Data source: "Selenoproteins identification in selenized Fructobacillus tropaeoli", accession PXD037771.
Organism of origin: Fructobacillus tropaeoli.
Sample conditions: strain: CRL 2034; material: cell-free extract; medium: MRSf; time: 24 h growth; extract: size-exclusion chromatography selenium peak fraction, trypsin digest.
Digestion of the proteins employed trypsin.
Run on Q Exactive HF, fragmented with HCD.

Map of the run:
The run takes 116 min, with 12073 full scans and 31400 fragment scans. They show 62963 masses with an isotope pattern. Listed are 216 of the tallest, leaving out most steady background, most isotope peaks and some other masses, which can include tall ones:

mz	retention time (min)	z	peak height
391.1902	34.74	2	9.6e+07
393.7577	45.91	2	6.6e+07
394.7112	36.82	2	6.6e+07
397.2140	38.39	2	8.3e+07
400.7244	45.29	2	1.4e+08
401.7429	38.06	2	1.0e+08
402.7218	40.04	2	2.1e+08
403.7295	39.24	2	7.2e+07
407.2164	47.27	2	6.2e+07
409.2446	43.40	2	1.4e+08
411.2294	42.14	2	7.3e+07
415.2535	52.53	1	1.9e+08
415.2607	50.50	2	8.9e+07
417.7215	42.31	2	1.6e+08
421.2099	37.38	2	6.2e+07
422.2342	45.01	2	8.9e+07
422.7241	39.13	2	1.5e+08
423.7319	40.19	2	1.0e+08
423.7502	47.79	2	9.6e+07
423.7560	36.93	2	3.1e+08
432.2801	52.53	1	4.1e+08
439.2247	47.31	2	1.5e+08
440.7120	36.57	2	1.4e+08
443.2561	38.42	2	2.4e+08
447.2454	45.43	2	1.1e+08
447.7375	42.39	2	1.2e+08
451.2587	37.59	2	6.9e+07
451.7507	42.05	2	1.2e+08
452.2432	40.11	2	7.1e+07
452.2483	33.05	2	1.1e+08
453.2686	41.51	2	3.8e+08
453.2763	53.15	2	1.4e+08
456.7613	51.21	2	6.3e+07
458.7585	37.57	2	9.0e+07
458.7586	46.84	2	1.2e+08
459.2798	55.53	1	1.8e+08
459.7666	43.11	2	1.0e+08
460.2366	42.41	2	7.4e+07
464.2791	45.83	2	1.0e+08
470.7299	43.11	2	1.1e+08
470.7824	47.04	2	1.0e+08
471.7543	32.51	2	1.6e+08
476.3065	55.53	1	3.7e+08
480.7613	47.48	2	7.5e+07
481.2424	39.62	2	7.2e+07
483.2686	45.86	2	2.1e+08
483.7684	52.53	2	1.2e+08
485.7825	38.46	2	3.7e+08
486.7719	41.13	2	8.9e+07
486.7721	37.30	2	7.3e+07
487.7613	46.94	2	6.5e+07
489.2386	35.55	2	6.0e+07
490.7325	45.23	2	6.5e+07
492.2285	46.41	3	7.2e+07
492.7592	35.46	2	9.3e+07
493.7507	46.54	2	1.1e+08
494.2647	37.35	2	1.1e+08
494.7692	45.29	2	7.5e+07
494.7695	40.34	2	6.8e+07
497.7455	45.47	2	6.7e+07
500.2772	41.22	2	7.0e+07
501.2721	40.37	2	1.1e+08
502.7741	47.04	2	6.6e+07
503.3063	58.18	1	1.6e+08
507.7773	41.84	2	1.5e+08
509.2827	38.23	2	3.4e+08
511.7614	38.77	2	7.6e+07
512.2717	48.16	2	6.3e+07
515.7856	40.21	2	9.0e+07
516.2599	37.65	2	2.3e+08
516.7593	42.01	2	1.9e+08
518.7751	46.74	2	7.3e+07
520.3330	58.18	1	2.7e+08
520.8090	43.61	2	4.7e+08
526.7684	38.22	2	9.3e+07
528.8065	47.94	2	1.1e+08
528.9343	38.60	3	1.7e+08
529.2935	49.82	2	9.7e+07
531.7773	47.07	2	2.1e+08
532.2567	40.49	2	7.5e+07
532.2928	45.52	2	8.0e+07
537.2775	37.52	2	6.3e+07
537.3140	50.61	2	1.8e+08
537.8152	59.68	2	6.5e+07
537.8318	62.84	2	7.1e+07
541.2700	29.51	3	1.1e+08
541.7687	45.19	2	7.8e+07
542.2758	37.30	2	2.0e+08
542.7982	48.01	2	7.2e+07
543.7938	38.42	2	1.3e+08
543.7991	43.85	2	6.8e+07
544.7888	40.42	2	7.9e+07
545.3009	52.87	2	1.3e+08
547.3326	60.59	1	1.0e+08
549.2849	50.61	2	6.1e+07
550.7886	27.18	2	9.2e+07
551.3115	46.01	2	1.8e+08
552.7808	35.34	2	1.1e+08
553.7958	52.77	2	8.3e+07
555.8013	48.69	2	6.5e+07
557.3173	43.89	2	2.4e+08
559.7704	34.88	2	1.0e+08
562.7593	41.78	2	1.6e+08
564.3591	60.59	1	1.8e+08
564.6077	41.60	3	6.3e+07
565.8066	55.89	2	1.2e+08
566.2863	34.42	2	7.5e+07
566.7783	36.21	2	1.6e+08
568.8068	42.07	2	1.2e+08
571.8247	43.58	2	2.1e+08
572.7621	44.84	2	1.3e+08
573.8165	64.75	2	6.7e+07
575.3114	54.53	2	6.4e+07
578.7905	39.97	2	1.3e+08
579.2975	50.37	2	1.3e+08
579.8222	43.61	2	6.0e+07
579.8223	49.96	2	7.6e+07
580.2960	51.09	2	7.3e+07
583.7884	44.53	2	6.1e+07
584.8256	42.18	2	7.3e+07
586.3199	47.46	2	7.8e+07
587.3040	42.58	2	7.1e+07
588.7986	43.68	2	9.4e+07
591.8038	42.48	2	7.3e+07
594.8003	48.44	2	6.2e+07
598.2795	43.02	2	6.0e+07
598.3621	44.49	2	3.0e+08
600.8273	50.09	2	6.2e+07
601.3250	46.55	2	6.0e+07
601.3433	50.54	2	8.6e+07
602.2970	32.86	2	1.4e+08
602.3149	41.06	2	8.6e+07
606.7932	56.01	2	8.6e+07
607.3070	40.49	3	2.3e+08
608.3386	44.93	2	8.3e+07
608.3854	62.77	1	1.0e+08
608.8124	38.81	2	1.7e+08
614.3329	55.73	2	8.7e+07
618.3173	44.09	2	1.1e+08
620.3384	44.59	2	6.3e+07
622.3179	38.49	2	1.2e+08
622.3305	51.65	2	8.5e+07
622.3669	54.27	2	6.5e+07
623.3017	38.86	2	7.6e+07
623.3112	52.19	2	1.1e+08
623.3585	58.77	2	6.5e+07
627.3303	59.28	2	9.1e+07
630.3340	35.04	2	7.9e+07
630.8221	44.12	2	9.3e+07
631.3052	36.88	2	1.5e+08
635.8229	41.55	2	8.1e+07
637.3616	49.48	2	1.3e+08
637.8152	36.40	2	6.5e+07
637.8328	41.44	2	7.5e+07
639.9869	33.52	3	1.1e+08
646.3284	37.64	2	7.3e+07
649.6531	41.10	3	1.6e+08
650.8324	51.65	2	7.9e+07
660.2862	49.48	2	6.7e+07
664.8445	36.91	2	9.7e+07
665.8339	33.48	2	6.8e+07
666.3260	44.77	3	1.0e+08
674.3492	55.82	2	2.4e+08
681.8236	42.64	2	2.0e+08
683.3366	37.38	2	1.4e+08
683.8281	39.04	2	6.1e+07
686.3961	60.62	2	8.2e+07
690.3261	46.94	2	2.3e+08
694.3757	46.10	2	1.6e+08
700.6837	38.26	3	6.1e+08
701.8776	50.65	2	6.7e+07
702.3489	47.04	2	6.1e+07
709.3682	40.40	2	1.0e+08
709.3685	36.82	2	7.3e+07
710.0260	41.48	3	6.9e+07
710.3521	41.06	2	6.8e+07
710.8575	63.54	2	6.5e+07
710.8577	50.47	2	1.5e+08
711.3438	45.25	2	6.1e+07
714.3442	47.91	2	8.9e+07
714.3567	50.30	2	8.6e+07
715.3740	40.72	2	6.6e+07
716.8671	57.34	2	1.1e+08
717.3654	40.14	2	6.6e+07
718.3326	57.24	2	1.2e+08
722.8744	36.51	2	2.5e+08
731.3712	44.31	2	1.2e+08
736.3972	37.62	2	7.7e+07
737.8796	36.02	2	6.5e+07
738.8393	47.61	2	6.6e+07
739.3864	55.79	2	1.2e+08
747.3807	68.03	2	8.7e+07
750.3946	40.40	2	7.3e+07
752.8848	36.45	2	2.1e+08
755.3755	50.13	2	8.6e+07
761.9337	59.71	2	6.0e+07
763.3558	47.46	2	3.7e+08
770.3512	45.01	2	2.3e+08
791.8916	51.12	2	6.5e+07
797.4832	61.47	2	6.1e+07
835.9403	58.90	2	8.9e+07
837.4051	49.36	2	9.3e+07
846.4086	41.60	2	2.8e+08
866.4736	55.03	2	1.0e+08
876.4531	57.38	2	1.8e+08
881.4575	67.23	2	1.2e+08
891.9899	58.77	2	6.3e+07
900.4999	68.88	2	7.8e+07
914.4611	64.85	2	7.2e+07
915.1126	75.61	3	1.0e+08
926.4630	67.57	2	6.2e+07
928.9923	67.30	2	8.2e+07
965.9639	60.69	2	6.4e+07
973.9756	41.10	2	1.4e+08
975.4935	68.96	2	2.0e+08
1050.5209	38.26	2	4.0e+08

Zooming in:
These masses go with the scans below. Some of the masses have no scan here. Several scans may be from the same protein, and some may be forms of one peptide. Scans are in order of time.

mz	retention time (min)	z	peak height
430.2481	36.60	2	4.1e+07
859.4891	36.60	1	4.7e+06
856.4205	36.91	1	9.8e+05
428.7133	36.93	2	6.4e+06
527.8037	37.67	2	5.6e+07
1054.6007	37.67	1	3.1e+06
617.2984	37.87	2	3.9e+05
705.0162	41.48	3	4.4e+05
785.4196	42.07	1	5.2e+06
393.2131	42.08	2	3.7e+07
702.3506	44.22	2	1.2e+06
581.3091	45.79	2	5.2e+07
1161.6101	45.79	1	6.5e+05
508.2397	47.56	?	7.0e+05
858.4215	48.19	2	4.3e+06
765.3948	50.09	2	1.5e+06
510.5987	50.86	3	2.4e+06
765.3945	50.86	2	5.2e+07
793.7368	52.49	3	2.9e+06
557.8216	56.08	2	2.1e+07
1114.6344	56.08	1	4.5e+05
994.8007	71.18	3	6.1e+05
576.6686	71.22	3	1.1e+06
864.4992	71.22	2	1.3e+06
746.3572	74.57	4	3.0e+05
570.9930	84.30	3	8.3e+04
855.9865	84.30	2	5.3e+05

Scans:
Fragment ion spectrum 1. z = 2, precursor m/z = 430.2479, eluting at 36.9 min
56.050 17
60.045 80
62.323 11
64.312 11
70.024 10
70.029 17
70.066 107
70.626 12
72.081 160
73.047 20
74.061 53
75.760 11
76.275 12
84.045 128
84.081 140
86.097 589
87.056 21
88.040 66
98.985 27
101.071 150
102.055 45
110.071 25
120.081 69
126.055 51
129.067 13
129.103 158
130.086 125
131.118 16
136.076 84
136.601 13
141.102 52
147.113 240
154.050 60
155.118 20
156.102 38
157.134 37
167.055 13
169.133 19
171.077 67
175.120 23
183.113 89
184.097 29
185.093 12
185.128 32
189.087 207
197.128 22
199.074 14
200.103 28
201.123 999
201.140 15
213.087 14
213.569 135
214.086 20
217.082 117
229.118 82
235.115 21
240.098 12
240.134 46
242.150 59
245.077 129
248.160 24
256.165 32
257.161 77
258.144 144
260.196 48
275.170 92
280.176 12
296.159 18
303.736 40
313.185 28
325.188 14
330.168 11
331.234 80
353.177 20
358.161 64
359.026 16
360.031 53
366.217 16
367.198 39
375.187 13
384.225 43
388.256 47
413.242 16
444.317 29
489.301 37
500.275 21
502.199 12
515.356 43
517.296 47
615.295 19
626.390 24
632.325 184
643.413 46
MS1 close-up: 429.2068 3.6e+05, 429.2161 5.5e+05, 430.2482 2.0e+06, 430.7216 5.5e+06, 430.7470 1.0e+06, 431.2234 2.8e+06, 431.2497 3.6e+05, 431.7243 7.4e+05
Fragment annotation: y1+ +K (147.113); y2+ +I (260.196); y3+ +A (331.234); y4+ +I (444.317); y5+ +A (515.356); y6+ +Q (643.413); b2+ +SE (217.082); y1-H2O+ (129.103); y1-NH3+ (130.086); y6-NH3+ (626.390); b2-H2O+ (199.074); a1+ (60.045); a2+ (189.087); int(AIA) (256.165); int(QAI) (313.185); int(QAIA) (384.225); imm. E-H2O (84.045); imm. K-NH3 (84.081); imm. L/I (86.097); imm. Q (101.071); imm. E (102.055)
Sequence: SEQAIAIK (confidence 99%)

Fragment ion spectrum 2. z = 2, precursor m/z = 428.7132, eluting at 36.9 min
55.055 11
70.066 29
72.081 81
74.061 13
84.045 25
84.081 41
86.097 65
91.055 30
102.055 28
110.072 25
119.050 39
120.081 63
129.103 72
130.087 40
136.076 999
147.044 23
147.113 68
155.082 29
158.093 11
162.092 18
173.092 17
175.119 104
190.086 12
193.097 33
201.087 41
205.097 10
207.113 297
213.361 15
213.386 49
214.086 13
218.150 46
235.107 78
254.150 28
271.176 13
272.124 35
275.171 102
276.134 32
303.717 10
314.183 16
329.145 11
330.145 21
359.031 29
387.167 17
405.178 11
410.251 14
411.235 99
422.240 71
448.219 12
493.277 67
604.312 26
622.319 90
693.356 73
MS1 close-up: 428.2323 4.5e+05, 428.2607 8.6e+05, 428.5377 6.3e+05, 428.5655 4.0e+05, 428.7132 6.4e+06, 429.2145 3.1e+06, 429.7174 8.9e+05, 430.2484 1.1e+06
Fragment annotation: y1+ +K (147.113); y2+ +A (218.150); y3+ +G (275.171); y4+ +F (422.240); y5+ +A (493.277); y6+ +E (622.319); y7+ +A (693.356); b2+ +YA (235.107); y1-H2O+ (129.103); y1-NH3+ (130.087); y6-H2O+ (604.312); a2+ (207.113); int(AE-CO) (173.092); int(AE) (201.087); int(FG) (205.097); int(AEA) (272.124); int(AFG) (276.134); int(EAFG) (405.178); imm. E-H2O (84.045); imm. K-NH3 (84.081); imm. E (102.055); imm. F (120.081); imm. Y (136.076)
Sequence: YAEAFGAK (confidence 99%)

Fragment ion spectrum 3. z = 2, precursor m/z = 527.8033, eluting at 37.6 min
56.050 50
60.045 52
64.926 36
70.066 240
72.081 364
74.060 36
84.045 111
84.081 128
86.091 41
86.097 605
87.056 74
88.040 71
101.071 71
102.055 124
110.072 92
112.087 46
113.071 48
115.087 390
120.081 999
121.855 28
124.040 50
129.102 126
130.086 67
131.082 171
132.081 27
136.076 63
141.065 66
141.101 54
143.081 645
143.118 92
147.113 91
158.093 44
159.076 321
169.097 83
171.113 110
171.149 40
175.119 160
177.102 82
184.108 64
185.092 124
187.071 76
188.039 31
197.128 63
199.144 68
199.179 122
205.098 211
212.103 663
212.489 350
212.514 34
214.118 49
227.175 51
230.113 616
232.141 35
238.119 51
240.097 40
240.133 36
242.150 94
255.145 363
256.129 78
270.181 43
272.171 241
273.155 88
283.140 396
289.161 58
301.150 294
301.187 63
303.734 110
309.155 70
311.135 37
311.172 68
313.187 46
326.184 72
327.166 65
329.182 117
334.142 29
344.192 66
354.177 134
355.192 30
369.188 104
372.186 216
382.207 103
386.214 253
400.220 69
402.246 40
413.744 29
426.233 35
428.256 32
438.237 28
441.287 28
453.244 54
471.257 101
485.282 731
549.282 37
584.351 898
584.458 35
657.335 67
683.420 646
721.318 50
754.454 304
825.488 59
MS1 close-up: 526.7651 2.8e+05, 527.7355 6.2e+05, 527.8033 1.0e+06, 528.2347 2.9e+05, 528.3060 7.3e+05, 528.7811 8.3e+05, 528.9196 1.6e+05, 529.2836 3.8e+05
Fragment annotation: y1+ +R (175.119); y2+ +P (272.171); y3+ +N (386.214); y4+ +V (485.282); y5+ +V (584.351); y6+ +V (683.420); y7+ +A (754.454); y8+ +A (825.488); b2+ +AA (143.081); b3+ +S (230.113); b4+ +A (301.150); b5+ +A (372.186); b6+ +V (471.257); y1-NH3+ (158.093); y2-NH3+ (255.145); y3-NH3+ (369.188); b3-H2O+ (212.103); b4-H2O+ (283.140); b5-H2O+ (354.177); b6-H2O+ (453.244); a2+ (115.087); a4+ (273.155); a5+ (344.192); int(AS-CO) (131.082); int(AS-H2O) (141.065); int(AV-CO) (143.118); int(AS) (159.076); int(AV) (171.113); int(VV-CO) (171.149); int(VV) (199.144); int(VN) (214.118); int(AAV) (242.150); int(AVV) (270.181); int(VNP) (311.172); int(VVN) (313.187); int(SAAV) (329.182); imm. S (60.045); imm. P (70.066); imm. V (72.081); imm. N (87.056); imm. R-NH3 (112.087)
Sequence: AASAAVVVNPR (confidence 99%)

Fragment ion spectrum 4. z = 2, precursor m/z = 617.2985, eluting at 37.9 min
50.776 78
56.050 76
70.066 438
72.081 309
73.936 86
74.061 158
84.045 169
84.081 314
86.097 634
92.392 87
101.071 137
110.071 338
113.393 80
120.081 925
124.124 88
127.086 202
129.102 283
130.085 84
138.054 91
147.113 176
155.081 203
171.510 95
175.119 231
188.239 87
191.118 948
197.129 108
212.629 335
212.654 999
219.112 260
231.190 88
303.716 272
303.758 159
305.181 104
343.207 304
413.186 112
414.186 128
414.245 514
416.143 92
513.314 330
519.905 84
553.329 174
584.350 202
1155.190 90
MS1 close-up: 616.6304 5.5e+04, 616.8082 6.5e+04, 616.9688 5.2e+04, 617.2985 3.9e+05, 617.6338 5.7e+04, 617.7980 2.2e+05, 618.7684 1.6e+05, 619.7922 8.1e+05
Fragment annotation: y1+ +R (175.119); y3+ +PA (343.207); y4+ +A (414.245); y5+ +V (513.314); y6+ +A (584.350); b2+ +AF (219.112); a2+ (191.118); int(NDDA) (416.143); imm. P (70.066); imm. V (72.081); imm. F (120.081)
Sequence: AFSNDDAVAPAR (confidence 99%)

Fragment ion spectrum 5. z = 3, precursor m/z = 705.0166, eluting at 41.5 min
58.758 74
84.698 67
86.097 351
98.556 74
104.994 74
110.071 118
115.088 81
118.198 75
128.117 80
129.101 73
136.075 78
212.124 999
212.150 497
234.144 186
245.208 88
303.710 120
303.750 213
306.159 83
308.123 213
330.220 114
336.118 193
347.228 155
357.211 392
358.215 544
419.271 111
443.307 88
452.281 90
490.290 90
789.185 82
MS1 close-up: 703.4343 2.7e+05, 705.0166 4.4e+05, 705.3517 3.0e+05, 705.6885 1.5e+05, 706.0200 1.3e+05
Fragment annotation: no assignments
Sequence: unidentified

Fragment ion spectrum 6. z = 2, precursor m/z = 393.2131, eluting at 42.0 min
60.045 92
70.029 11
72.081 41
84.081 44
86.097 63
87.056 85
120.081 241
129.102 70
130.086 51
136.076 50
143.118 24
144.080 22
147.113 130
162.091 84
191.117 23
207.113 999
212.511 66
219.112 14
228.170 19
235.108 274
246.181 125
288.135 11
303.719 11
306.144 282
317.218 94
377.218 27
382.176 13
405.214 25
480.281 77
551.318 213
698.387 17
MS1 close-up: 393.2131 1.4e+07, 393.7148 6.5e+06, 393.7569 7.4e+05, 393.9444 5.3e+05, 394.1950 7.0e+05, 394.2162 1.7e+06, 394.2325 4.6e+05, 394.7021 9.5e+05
Fragment annotation: y1+ +K (147.113); y2+ +V (246.181); y3+ +A (317.218); y4+ +Y (480.281); y5+ +A (551.318); y6+ +F (698.387); b2+ +SF (235.108); b3+ +A (306.144); y1-H2O+ (129.102); y1-NH3+ (130.086); y2-H2O+ (228.170); b3-H2O+ (288.135); a1+ (60.045); a2+ (207.113); int(FA-CO) (191.117); int(FA) (219.112); int(FAY) (382.176); int(AYAV) (405.214); imm. V (72.081); imm. K-NH3 (84.081); imm. F (120.081); imm. Y (136.076)
Sequence: SFAYAVK (confidence 99%)

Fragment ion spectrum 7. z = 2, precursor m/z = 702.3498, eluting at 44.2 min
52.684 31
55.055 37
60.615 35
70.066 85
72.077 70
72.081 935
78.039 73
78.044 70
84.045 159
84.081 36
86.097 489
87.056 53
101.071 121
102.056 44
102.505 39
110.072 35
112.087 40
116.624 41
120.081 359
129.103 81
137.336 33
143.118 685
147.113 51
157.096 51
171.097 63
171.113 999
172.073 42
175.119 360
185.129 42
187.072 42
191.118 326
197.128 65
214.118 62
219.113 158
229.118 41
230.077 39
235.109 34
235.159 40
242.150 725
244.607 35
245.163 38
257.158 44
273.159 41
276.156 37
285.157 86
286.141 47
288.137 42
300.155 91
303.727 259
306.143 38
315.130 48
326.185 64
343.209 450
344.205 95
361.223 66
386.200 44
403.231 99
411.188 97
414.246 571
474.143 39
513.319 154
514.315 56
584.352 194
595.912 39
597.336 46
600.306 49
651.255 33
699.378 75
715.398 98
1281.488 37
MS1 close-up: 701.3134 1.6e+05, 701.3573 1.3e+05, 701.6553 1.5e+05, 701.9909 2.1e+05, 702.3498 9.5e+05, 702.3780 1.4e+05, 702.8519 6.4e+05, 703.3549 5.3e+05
Compared with scan 4, the neutral mass is about 170.10 Da heavier. Shared peaks include that scan's y1+, y3+, y4+, y5+ and y6+.
Fragment annotation: y1+ +R (175.119); y3+ +PA (343.209); y4+ +A (414.246); y5+ +V (513.319); y6+ +A (584.352); y7+ +D (699.378); b2+ +AV (171.113); b3+ +A (242.150); y3-NH3+ (326.185); a2+ (143.118); int(DA) (187.072); int(AF-CO) (191.118); int(AF) (219.113); int(ND) (230.077); int(FS) (235.109); int(DAV) (286.141); int(AFS) (306.143); imm. P (70.066); imm. V (72.081); imm. N (87.056); imm. R-NH3 (112.087); imm. F (120.081)
Sequence: AVAFSNDDAVAPAR (confidence 99%)

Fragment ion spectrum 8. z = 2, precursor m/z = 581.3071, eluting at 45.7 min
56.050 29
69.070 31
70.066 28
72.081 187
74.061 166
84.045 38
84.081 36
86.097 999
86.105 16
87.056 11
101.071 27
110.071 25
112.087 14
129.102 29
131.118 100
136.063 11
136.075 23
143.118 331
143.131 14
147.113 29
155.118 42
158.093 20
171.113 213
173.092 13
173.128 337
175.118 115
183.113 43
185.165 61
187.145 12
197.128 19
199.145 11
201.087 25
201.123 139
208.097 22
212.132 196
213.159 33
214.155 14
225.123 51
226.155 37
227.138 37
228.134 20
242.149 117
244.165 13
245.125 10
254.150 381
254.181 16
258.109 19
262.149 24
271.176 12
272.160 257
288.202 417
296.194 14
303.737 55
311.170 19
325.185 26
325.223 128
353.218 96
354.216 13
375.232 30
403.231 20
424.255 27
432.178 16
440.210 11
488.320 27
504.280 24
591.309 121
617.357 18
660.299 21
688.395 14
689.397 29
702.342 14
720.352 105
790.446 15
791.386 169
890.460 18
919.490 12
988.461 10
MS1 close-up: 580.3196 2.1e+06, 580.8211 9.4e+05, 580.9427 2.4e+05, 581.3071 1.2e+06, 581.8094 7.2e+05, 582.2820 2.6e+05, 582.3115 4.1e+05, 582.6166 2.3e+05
Fragment annotation: y1+ +R (175.118); y2+ +L (288.202); y3+ +D (403.231); y4+ +T (504.280); y5+ +S (591.309); y6+ +E (720.352); y7+ +A (791.386); y8+ +V (890.460); b2+ +GL (171.113); b3+ +T (272.160); y1-NH3+ (158.093); y2-NH3+ (271.176); y6-H2O+ (702.342); b3-H2O+ (254.150); b4-H2O+ (353.218); b5-H2O+ (424.255); a2+ (143.118); a3+ (244.165); int(AE-CO) (173.092); int(TV-CO) (173.128); int(TV-H2O) (183.113); int(AE) (201.087); int(TV) (201.123); imm. V (72.081); imm. T (74.061); imm. E-H2O (84.045); imm. L/I (86.097); imm. R-NH3 (112.087)
Sequence: GLTVAESTDLR (confidence 99%)

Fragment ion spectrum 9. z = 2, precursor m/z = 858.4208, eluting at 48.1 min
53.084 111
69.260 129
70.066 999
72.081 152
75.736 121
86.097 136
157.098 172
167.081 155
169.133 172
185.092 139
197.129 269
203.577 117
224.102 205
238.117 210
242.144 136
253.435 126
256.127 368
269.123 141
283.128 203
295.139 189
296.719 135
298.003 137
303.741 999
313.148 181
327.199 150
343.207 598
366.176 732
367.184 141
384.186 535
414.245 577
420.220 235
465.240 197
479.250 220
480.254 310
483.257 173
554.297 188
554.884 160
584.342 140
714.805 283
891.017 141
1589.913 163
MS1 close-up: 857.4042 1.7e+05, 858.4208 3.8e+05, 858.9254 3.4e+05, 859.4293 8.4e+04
Compared with scan 7, this peptide measures about 312.14 Da heavier. Shared peaks include that scan's y3+, y4+ and y6+. Shifted by that mass: that scan's b2+ to 483.257 (b6+ here), b3+ to 554.297 (b7+ here).
Fragment annotation: y3+ +PAR (343.207); y4+ +A (414.245); y6+ +AV (584.342); b4+ (313.148); b5+ +A (384.186); b6+ +V (483.257); b7+ +A (554.297); b4-H2O+ (295.139); b5-H2O+ (366.176); b6-H2O+ (465.240); int(PS-CO) (157.098); int(PS-H2O) (167.081); int(PS) (185.092); int(PSA-H2O) (238.117); int(PSA) (256.127); imm. P (70.066); imm. V (72.081)
Sequence: AGPSAVAFSNDDAVAPAR (confidence 90%)

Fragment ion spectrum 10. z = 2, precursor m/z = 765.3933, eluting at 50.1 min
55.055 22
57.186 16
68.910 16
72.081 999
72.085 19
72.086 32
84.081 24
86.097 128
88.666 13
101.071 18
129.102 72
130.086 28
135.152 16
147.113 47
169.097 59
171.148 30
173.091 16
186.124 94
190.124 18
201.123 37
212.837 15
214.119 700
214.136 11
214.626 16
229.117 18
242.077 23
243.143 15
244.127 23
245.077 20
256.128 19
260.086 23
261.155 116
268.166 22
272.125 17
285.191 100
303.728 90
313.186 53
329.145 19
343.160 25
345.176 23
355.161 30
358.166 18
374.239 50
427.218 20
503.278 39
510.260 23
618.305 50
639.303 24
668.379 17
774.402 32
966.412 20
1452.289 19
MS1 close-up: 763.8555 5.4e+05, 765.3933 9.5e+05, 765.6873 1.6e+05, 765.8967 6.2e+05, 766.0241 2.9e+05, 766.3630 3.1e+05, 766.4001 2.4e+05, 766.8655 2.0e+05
Fragment annotation: y1+ +K (147.113); y2+ +N (261.155); y3+ +I (374.239); y4+ +E (503.278); y5+ +D (618.305); y7+ +GV (774.402); b3+ +GGV (214.119); b4+ +V (313.186); y1-H2O+ (129.102); y1-NH3+ (130.086); y2-H2O+ (243.143); y2-NH3+ (244.127); a3+ (186.124); a4+ (285.191); int(SI) (201.123); int(DGS-H2O) (242.077); int(DE) (245.077); int(DGS) (260.086); int(VDG) (272.125); int(AGVD) (343.160); imm. V (72.081); imm. K-NH3 (84.081); imm. L/I (86.097)
Sequence: GGVVDGSIAGVDEINK (confidence 99%)

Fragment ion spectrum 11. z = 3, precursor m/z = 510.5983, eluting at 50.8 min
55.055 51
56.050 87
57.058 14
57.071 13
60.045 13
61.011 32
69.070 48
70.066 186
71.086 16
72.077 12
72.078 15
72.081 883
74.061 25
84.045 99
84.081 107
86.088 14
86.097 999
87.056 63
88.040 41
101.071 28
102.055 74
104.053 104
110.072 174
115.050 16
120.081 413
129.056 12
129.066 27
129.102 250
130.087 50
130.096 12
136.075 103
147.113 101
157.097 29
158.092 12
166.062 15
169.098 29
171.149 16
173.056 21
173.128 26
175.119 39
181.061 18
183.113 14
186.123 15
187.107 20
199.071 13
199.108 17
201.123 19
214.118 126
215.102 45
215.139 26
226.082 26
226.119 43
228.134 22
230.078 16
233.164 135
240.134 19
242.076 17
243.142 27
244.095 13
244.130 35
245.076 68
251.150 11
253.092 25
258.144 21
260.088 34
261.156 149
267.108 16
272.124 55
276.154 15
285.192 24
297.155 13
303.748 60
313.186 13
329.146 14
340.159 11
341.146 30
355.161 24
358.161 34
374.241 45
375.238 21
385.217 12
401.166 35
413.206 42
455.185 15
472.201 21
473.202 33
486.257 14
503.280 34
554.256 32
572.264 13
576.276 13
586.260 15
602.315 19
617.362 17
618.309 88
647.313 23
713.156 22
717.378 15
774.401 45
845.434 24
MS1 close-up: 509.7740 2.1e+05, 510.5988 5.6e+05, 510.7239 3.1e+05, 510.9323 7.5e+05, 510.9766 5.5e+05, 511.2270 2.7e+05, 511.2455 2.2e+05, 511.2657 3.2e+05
The same neutral mass as scan 10, at another charge. Recurring here: that scan's b3+, b4+, y1+, y2+, y3+, y4+, y5+ and y7+.
Fragment annotation: y1+ +K (147.113); y1++ (74.061); y2+ +N (261.156); y3+ +I (374.241); y4+ +E (503.280); y5+ +D (618.309); y6+ +V (717.378); y7+ +G (774.401); y8+ +A (845.434); b2+ +GG (115.050); b3+ +V (214.118); b4+ +V (313.186); b7+ +DGS (572.264); y1-H2O+ (129.102); y1-NH3+ (130.087); y2-NH3+ (244.130); y4-NH3+ (486.257); y4-H2O++ (243.142); b7-H2O+ (554.256); a2+ (87.056); a3+ (186.123); a4+ (285.192); int(AG-CO) (101.071); int(AG) (129.066); int(GV) (157.097); int(DG) (173.056); int(SI-CO) (173.128); int(SI-H2O) (183.113); int(VD-CO) (187.107); int(SI) (201.123); int(VD) (215.102); int(IN) (228.134); int(GSI-H2O) (240.134); int(DGS-H2O) (242.076); int(DE) (245.076); int(GSI) (258.144); int(DGS) (260.088); int(VDG) (272.124); int(DEI) (358.161); int(GVDE) (401.166); int(DEIN) (472.201); imm. S (60.045); imm. V (72.081); imm. E-H2O (84.045); imm. K-NH3 (84.081); imm. L/I (86.097); imm. D (88.040); imm. E (102.055)
Sequence: GGVVDGSIAGVDEINK (confidence 99%)

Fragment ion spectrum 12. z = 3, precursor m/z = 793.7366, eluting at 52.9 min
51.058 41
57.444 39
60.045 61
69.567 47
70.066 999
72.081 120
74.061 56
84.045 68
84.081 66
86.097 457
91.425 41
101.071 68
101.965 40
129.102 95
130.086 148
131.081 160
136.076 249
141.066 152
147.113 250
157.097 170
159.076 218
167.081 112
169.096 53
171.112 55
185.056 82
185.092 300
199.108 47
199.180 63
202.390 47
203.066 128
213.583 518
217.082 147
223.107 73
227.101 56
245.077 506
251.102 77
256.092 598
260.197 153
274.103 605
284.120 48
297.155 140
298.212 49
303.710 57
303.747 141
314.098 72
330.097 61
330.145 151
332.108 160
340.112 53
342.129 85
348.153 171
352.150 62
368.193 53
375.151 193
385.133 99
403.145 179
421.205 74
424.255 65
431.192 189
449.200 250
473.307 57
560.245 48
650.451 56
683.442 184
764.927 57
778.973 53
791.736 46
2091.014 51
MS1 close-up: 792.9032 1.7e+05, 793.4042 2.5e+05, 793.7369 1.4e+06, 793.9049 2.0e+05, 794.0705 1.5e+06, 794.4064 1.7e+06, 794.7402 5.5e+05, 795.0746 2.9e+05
Fragment annotation: y1+ +K (147.113); y1++ (74.061); y2+ +I (260.197); y4+ +NV (473.307); y6+ +PL (683.442); y14++ (764.927); b2+ +AS (159.076); b3+ +D (274.103); b4+ +E (403.145); y1-H2O+ (129.102); y1-NH3+ (130.086); b2-H2O+ (141.066); b3-H2O+ (256.092); b4-H2O+ (385.133); a2+ (131.081); a4+ (375.151); int(PS-CO) (157.097); int(PS-H2O) (167.081); int(PA) (169.096); int(TP-CO) (171.112); int(SD-H2O) (185.056); int(PS) (185.092); int(TP) (199.108); int(SD) (203.066); int(DE-CO) (217.082); int(SY-CO) (223.107); int(EP) (227.101); int(DE) (245.077); int(SY) (251.102); int(PAQ) (297.155); int(SDE-H2O) (314.098); int(PSY-H2O) (330.145); int(SDE) (332.108); int(DEP) (342.129); int(PSY) (348.153); int(SYT) (352.150); int(PAQA) (368.193); int(PLNV) (424.255); int(PSYT) (449.200); imm. S (60.045); imm. P (70.066); imm. V (72.081); imm. E-H2O (84.045); imm. K-NH3 (84.081); imm. L/I (86.097); imm. Q (101.071); imm. Y (136.076)
Sequence: ASDEPSYTPAQANLNHPLNVIK (confidence 90%)

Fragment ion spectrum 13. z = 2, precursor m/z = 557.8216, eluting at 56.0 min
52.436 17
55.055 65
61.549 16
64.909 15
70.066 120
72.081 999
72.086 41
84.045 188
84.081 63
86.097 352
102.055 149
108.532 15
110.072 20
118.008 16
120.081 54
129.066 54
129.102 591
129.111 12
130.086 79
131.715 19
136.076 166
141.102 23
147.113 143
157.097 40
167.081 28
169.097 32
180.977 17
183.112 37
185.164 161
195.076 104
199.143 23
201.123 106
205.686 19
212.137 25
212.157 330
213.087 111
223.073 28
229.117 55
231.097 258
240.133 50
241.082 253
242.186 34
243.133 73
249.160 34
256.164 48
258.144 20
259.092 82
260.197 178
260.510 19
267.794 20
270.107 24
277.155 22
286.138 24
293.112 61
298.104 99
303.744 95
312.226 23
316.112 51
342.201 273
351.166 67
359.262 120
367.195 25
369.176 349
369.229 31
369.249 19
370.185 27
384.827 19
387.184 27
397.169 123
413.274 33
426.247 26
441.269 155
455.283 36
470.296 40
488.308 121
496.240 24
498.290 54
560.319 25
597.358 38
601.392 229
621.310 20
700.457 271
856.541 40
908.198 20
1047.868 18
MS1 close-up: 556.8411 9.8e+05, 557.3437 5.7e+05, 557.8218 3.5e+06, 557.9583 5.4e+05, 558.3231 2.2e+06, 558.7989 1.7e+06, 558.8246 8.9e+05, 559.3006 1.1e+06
Fragment annotation: y1+ +K (147.113); y2+ +I (260.197); y3+ +V (359.262); y4+ +E (488.308); y5+ +L (601.392); y6+ +V (700.457); b2+ +EE (259.092); b3+ +G (316.112); y1-H2O+ (129.102); y1-NH3+ (130.086); y2-H2O+ (242.186); y4-H2O+ (470.296); b2-H2O+ (241.082); b3-H2O+ (298.104); b4-H2O+ (397.169); b5-H2O+ (496.240); a1+ (102.055); a2+ (231.097); int(GV) (157.097); int(VV) (199.143); int(EV-CO) (201.123); int(EV) (229.117); int(LE) (243.133); int(GVV) (256.164); int(EGV) (286.138); int(VVL) (312.226); int(VLE) (342.201); int(GVVL) (369.249); int(VVLE) (441.269); int(LEVI) (455.283); imm. V (72.081); imm. E-H2O (84.045); imm. K-NH3 (84.081); imm. L/I (86.097)
Sequence: EEGVVLEVIK (confidence 99%)

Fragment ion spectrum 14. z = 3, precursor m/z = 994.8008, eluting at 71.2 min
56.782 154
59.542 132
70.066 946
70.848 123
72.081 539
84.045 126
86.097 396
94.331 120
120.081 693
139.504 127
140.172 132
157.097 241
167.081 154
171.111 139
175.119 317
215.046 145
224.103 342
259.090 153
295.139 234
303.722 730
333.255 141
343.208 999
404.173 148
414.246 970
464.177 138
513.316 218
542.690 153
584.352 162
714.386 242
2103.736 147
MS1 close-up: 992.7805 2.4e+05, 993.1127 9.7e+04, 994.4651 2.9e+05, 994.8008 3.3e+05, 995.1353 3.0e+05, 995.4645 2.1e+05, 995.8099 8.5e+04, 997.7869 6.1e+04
Fragment annotation: y1+ +R (175.119); y3+ +PA (343.208); y4+ +A (414.246); y5+ +V (513.316); y6+ +A (584.352); int(AV) (171.111); int(FSND) (464.177); imm. P (70.066); imm. V (72.081); imm. E-H2O (84.045); imm. L/I (86.097); imm. F (120.081)
Sequence: EAGFEELN[Deamidated]DLFAGPSAVAFSNDDAVAPAR isolated at M+1 (confidence 30%); or EAGFEELNDLFAGPSAVAFSN[Deamidated]DDAVAPAR isolated at M+1 (confidence 25%)

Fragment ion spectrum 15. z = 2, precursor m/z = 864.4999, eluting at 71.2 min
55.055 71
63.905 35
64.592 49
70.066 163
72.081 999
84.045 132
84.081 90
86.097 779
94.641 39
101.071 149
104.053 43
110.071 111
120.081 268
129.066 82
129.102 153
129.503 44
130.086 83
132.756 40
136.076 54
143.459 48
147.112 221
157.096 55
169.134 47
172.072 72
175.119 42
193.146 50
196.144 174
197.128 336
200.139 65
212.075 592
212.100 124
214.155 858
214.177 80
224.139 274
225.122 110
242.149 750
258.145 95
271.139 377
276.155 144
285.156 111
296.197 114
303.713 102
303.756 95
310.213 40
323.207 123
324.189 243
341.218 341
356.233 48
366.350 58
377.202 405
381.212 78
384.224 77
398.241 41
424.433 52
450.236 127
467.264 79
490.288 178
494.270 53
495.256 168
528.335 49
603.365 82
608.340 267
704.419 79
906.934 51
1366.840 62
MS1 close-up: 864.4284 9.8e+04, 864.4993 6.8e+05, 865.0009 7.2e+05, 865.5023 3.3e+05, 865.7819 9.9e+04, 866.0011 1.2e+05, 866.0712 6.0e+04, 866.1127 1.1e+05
Fragment annotation: y1+ +K (147.112); y2+ +E (276.155); y3+ +T (377.202); y4+ +L (490.288); y5+ +L (603.365); y6+ +T (704.419); b2+ +QL (242.149); b3+ +V (341.218); b4+ +G (398.241); y1-H2O+ (129.102); y1-NH3+ (130.086); y2-H2O+ (258.145); b2-H2O+ (224.139); b2-NH3+ (225.122); b3-H2O+ (323.207); b3-NH3+ (324.189); b4-NH3+ (381.212); b5-H2O+ (494.270); b5-NH3+ (495.256); b6-NH3+ (608.340); a1+ (101.071); a2+ (214.155); int(VG) (157.096); int(GN) (172.072); int(VGN) (271.139); int(GNL) (285.156); int(LVGN) (384.224); imm. V (72.081); imm. E-H2O (84.045); imm. K-NH3 (84.081); imm. L/I (86.097)
Sequence: QLVGNLAQSLTLLTEK (confidence 99%)

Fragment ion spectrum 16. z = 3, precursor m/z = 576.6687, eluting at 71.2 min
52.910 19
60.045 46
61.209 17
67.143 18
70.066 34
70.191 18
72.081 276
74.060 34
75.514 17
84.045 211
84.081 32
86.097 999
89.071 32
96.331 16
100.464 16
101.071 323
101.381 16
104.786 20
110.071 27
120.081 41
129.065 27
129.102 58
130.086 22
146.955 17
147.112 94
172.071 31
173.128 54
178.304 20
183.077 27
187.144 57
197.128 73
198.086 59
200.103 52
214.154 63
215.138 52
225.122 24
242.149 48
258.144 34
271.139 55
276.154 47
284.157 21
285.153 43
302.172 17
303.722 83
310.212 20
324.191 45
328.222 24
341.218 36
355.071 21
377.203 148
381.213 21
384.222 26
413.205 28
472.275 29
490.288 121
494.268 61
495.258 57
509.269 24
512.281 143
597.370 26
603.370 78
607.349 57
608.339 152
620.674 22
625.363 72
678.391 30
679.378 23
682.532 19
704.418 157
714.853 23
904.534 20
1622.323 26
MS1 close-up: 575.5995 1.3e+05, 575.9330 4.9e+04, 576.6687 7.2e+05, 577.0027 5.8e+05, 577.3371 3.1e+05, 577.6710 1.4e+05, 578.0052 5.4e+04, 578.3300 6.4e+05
Same neutral mass as scan 15, at another charge and at about the same time. The peaks in common include that scan's b2+, b3+, y1+, y2+, y3+, y4+, y5+ and y6+.
Fragment annotation: y1+ +K (147.112); y1++ (74.060); y2+ +E (276.154); y3+ +T (377.203); y4+ +L (490.288); y5+ +L (603.370); y6+ +T (704.418); y8+ +SL (904.534); b2+ +QL (242.149); b3+ +V (341.218); b5+ +GN (512.281); b6+ +L (625.363); y1-H2O+ (129.102); y1-NH3+ (130.086); y2-H2O+ (258.144); y4-H2O+ (472.275); b2-NH3+ (225.122); b3-NH3+ (324.191); b4-NH3+ (381.213); b5-H2O+ (494.268); b5-NH3+ (495.258); b6-H2O+ (607.349); b6-NH3+ (608.339); b7-H2O+ (678.391); b7-NH3+ (679.378); a1+ (101.071); a2+ (214.154); a6+ (597.370); int(GN) (172.071); int(LT-CO) (187.144); int(LT-H2O) (197.128); int(AQ) (200.103); int(LT) (215.138); int(VGN) (271.139); int(GNL) (285.153); int(SLT) (302.172); int(LTL-H2O) (310.212); int(LTL) (328.222); int(LVGN) (384.222); imm. S (60.045); imm. V (72.081); imm. E-H2O (84.045); imm. K-NH3 (84.081); imm. L/I (86.097)
Sequence: QLVGNLAQSLTLLTEK (confidence 99%)

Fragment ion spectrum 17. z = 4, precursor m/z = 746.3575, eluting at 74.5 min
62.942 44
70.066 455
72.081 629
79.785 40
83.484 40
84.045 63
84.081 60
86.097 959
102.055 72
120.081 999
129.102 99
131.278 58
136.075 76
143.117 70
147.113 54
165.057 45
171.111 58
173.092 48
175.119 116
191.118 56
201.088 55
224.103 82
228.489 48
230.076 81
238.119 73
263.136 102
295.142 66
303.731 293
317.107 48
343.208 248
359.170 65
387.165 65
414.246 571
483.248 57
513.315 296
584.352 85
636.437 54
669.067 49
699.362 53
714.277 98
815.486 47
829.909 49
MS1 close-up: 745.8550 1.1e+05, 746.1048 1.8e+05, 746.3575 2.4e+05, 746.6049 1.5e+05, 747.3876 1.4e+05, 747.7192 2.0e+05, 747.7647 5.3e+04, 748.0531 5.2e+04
Fragment annotation: y1+ +R (175.119); y3+ +PA (343.208); y4+ +A (414.246); y5+ +V (513.315); y6+ +A (584.352); b2+ +EA (201.088); b4-H2O+ (387.165); a1+ (102.055); a2+ (173.092); int(AV-CO) (143.117); int(AV) (171.111); int(ND) (230.076); int(SND) (317.107); imm. P (70.066); imm. V (72.081); imm. E-H2O (84.045); imm. L/I (86.097); imm. F (120.081)
Sequence: EAGFEELNDLFAGPSAVAFSNDDAVAPAR isolated at M+2 (confidence 60%)

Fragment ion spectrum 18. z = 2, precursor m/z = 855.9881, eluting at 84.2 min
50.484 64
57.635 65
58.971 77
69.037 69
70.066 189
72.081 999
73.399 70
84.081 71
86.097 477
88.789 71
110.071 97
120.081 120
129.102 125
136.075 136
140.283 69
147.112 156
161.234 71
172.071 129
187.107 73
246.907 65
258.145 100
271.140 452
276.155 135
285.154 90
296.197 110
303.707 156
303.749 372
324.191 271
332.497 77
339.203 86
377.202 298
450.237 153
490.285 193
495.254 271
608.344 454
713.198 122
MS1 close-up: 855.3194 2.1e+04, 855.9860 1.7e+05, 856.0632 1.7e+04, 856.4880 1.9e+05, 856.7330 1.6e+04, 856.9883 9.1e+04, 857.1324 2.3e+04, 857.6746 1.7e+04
Compared with scan 16, this peptide measures about 17.02 Da lighter. Shared peaks include scan 16's y1+, y2+, y3+ and y4+. Shifted by that mass: scan 16's b3+ to 324.191, b5+ to 495.254, b6+ to 608.344.
Fragment annotation: y1+ +K (147.112); y2+ +E (276.155); y3+ +T (377.202); y4+ +L (490.285); b3+ +[Gln->pyro-Glu]-QLV (324.191); b5+ +GN (495.254); b6+ +L (608.344); y1-H2O+ (129.102); y2-H2O+ (258.145); a3+ (296.197); int(GN) (172.071); int(VGN) (271.140); int(GNL) (285.154); imm. V (72.081); imm. K-NH3 (84.081); imm. L/I (86.097)
Sequence: [Gln->pyro-Glu]-QLVGNLAQSLTLLTEK (confidence 90%)

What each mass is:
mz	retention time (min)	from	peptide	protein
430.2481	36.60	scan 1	SEQAIAIK	rplJ
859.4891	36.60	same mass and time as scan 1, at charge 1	SEQAIAIK	rplJ
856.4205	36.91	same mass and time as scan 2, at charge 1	YAEAFGAK	Acetolactate synthase large subunit or other thiamine pyrophosphate-requiring enzyme (IlvB) (A0ABM9MLC6)
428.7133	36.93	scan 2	YAEAFGAK	Acetolactate synthase large subunit or other thiamine pyrophosphate-requiring enzyme (IlvB) (A0ABM9MLC6)
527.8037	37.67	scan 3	AASAAVVVNPR	rplJ
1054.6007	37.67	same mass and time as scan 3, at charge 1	AASAAVVVNPR	rplJ
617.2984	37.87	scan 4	AFSNDDAVAPAR	rplJ
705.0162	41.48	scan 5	not assigned	-
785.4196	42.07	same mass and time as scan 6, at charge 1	SFAYAVK	rplJ
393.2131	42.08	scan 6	SFAYAVK	rplJ
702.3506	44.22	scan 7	AVAFSNDDAVAPAR	rplJ
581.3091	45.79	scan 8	GLTVAESTDLR	rplJ
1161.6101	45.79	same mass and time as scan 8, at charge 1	GLTVAESTDLR	rplJ
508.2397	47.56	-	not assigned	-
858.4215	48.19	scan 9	AGPSAVAFSNDDAVAPAR	rplJ
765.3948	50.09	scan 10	GGVVDGSIAGVDEINK	rplJ
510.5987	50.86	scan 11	GGVVDGSIAGVDEINK	rplJ
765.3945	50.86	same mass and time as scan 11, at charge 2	GGVVDGSIAGVDEINK	rplJ
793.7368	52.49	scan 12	ASDEPSYTPAQANLNHPLNVIK	Acetolactate synthase large subunit or other thiamine pyrophosphate-requiring enzyme (IlvB) (A0ABM9MLC6)
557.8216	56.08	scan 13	EEGVVLEVIK	rplJ
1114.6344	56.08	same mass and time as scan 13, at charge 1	EEGVVLEVIK	rplJ
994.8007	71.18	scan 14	EAGFEELN[Deamidated]DLFAGPSAVAFSNDDAVAPAR isolated at M+1 (only a guess)	rplJ, if the peptide is right
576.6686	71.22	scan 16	QLVGNLAQSLTLLTEK	Acetolactate synthase large subunit or other thiamine pyrophosphate-requiring enzyme (IlvB) (A0ABM9MLC6)
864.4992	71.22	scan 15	QLVGNLAQSLTLLTEK	Acetolactate synthase large subunit or other thiamine pyrophosphate-requiring enzyme (IlvB) (A0ABM9MLC6)
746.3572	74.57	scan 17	EAGFEELNDLFAGPSAVAFSNDDAVAPAR isolated at M+2 (uncertain)	rplJ, if the peptide is right
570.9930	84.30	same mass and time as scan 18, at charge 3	[Gln->pyro-Glu]-QLVGNLAQSLTLLTEK	Acetolactate synthase large subunit or other thiamine pyrophosphate-requiring enzyme (IlvB) (A0ABM9MLC6)
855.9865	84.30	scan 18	[Gln->pyro-Glu]-QLVGNLAQSLTLLTEK	Acetolactate synthase large subunit or other thiamine pyrophosphate-requiring enzyme (IlvB) (A0ABM9MLC6)

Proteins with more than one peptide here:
- Scans 1, 3, 4, 6, 7, 8, 9, 10, 11 and 13: 9 peptides of Large ribosomal subunit protein uL10 (rplJ, A0A3F3HHF4). These scans cover residues 2-9, 22-43, 48-57, 78-95, 111-126 and 150-156 of its 172 residues. Scans 14 and 17 may belong here too.
- Scans 2, 12, 15, 16 and 18: 3 peptides of Acetolactate synthase large subunit or other thiamine pyrophosphate-requiring enzyme (IlvB) (R53137_KAKDMLNK_00049, A0ABM9MLC6). These scans cover residues 318-333, 356-377 and 505-512 of its 559 residues.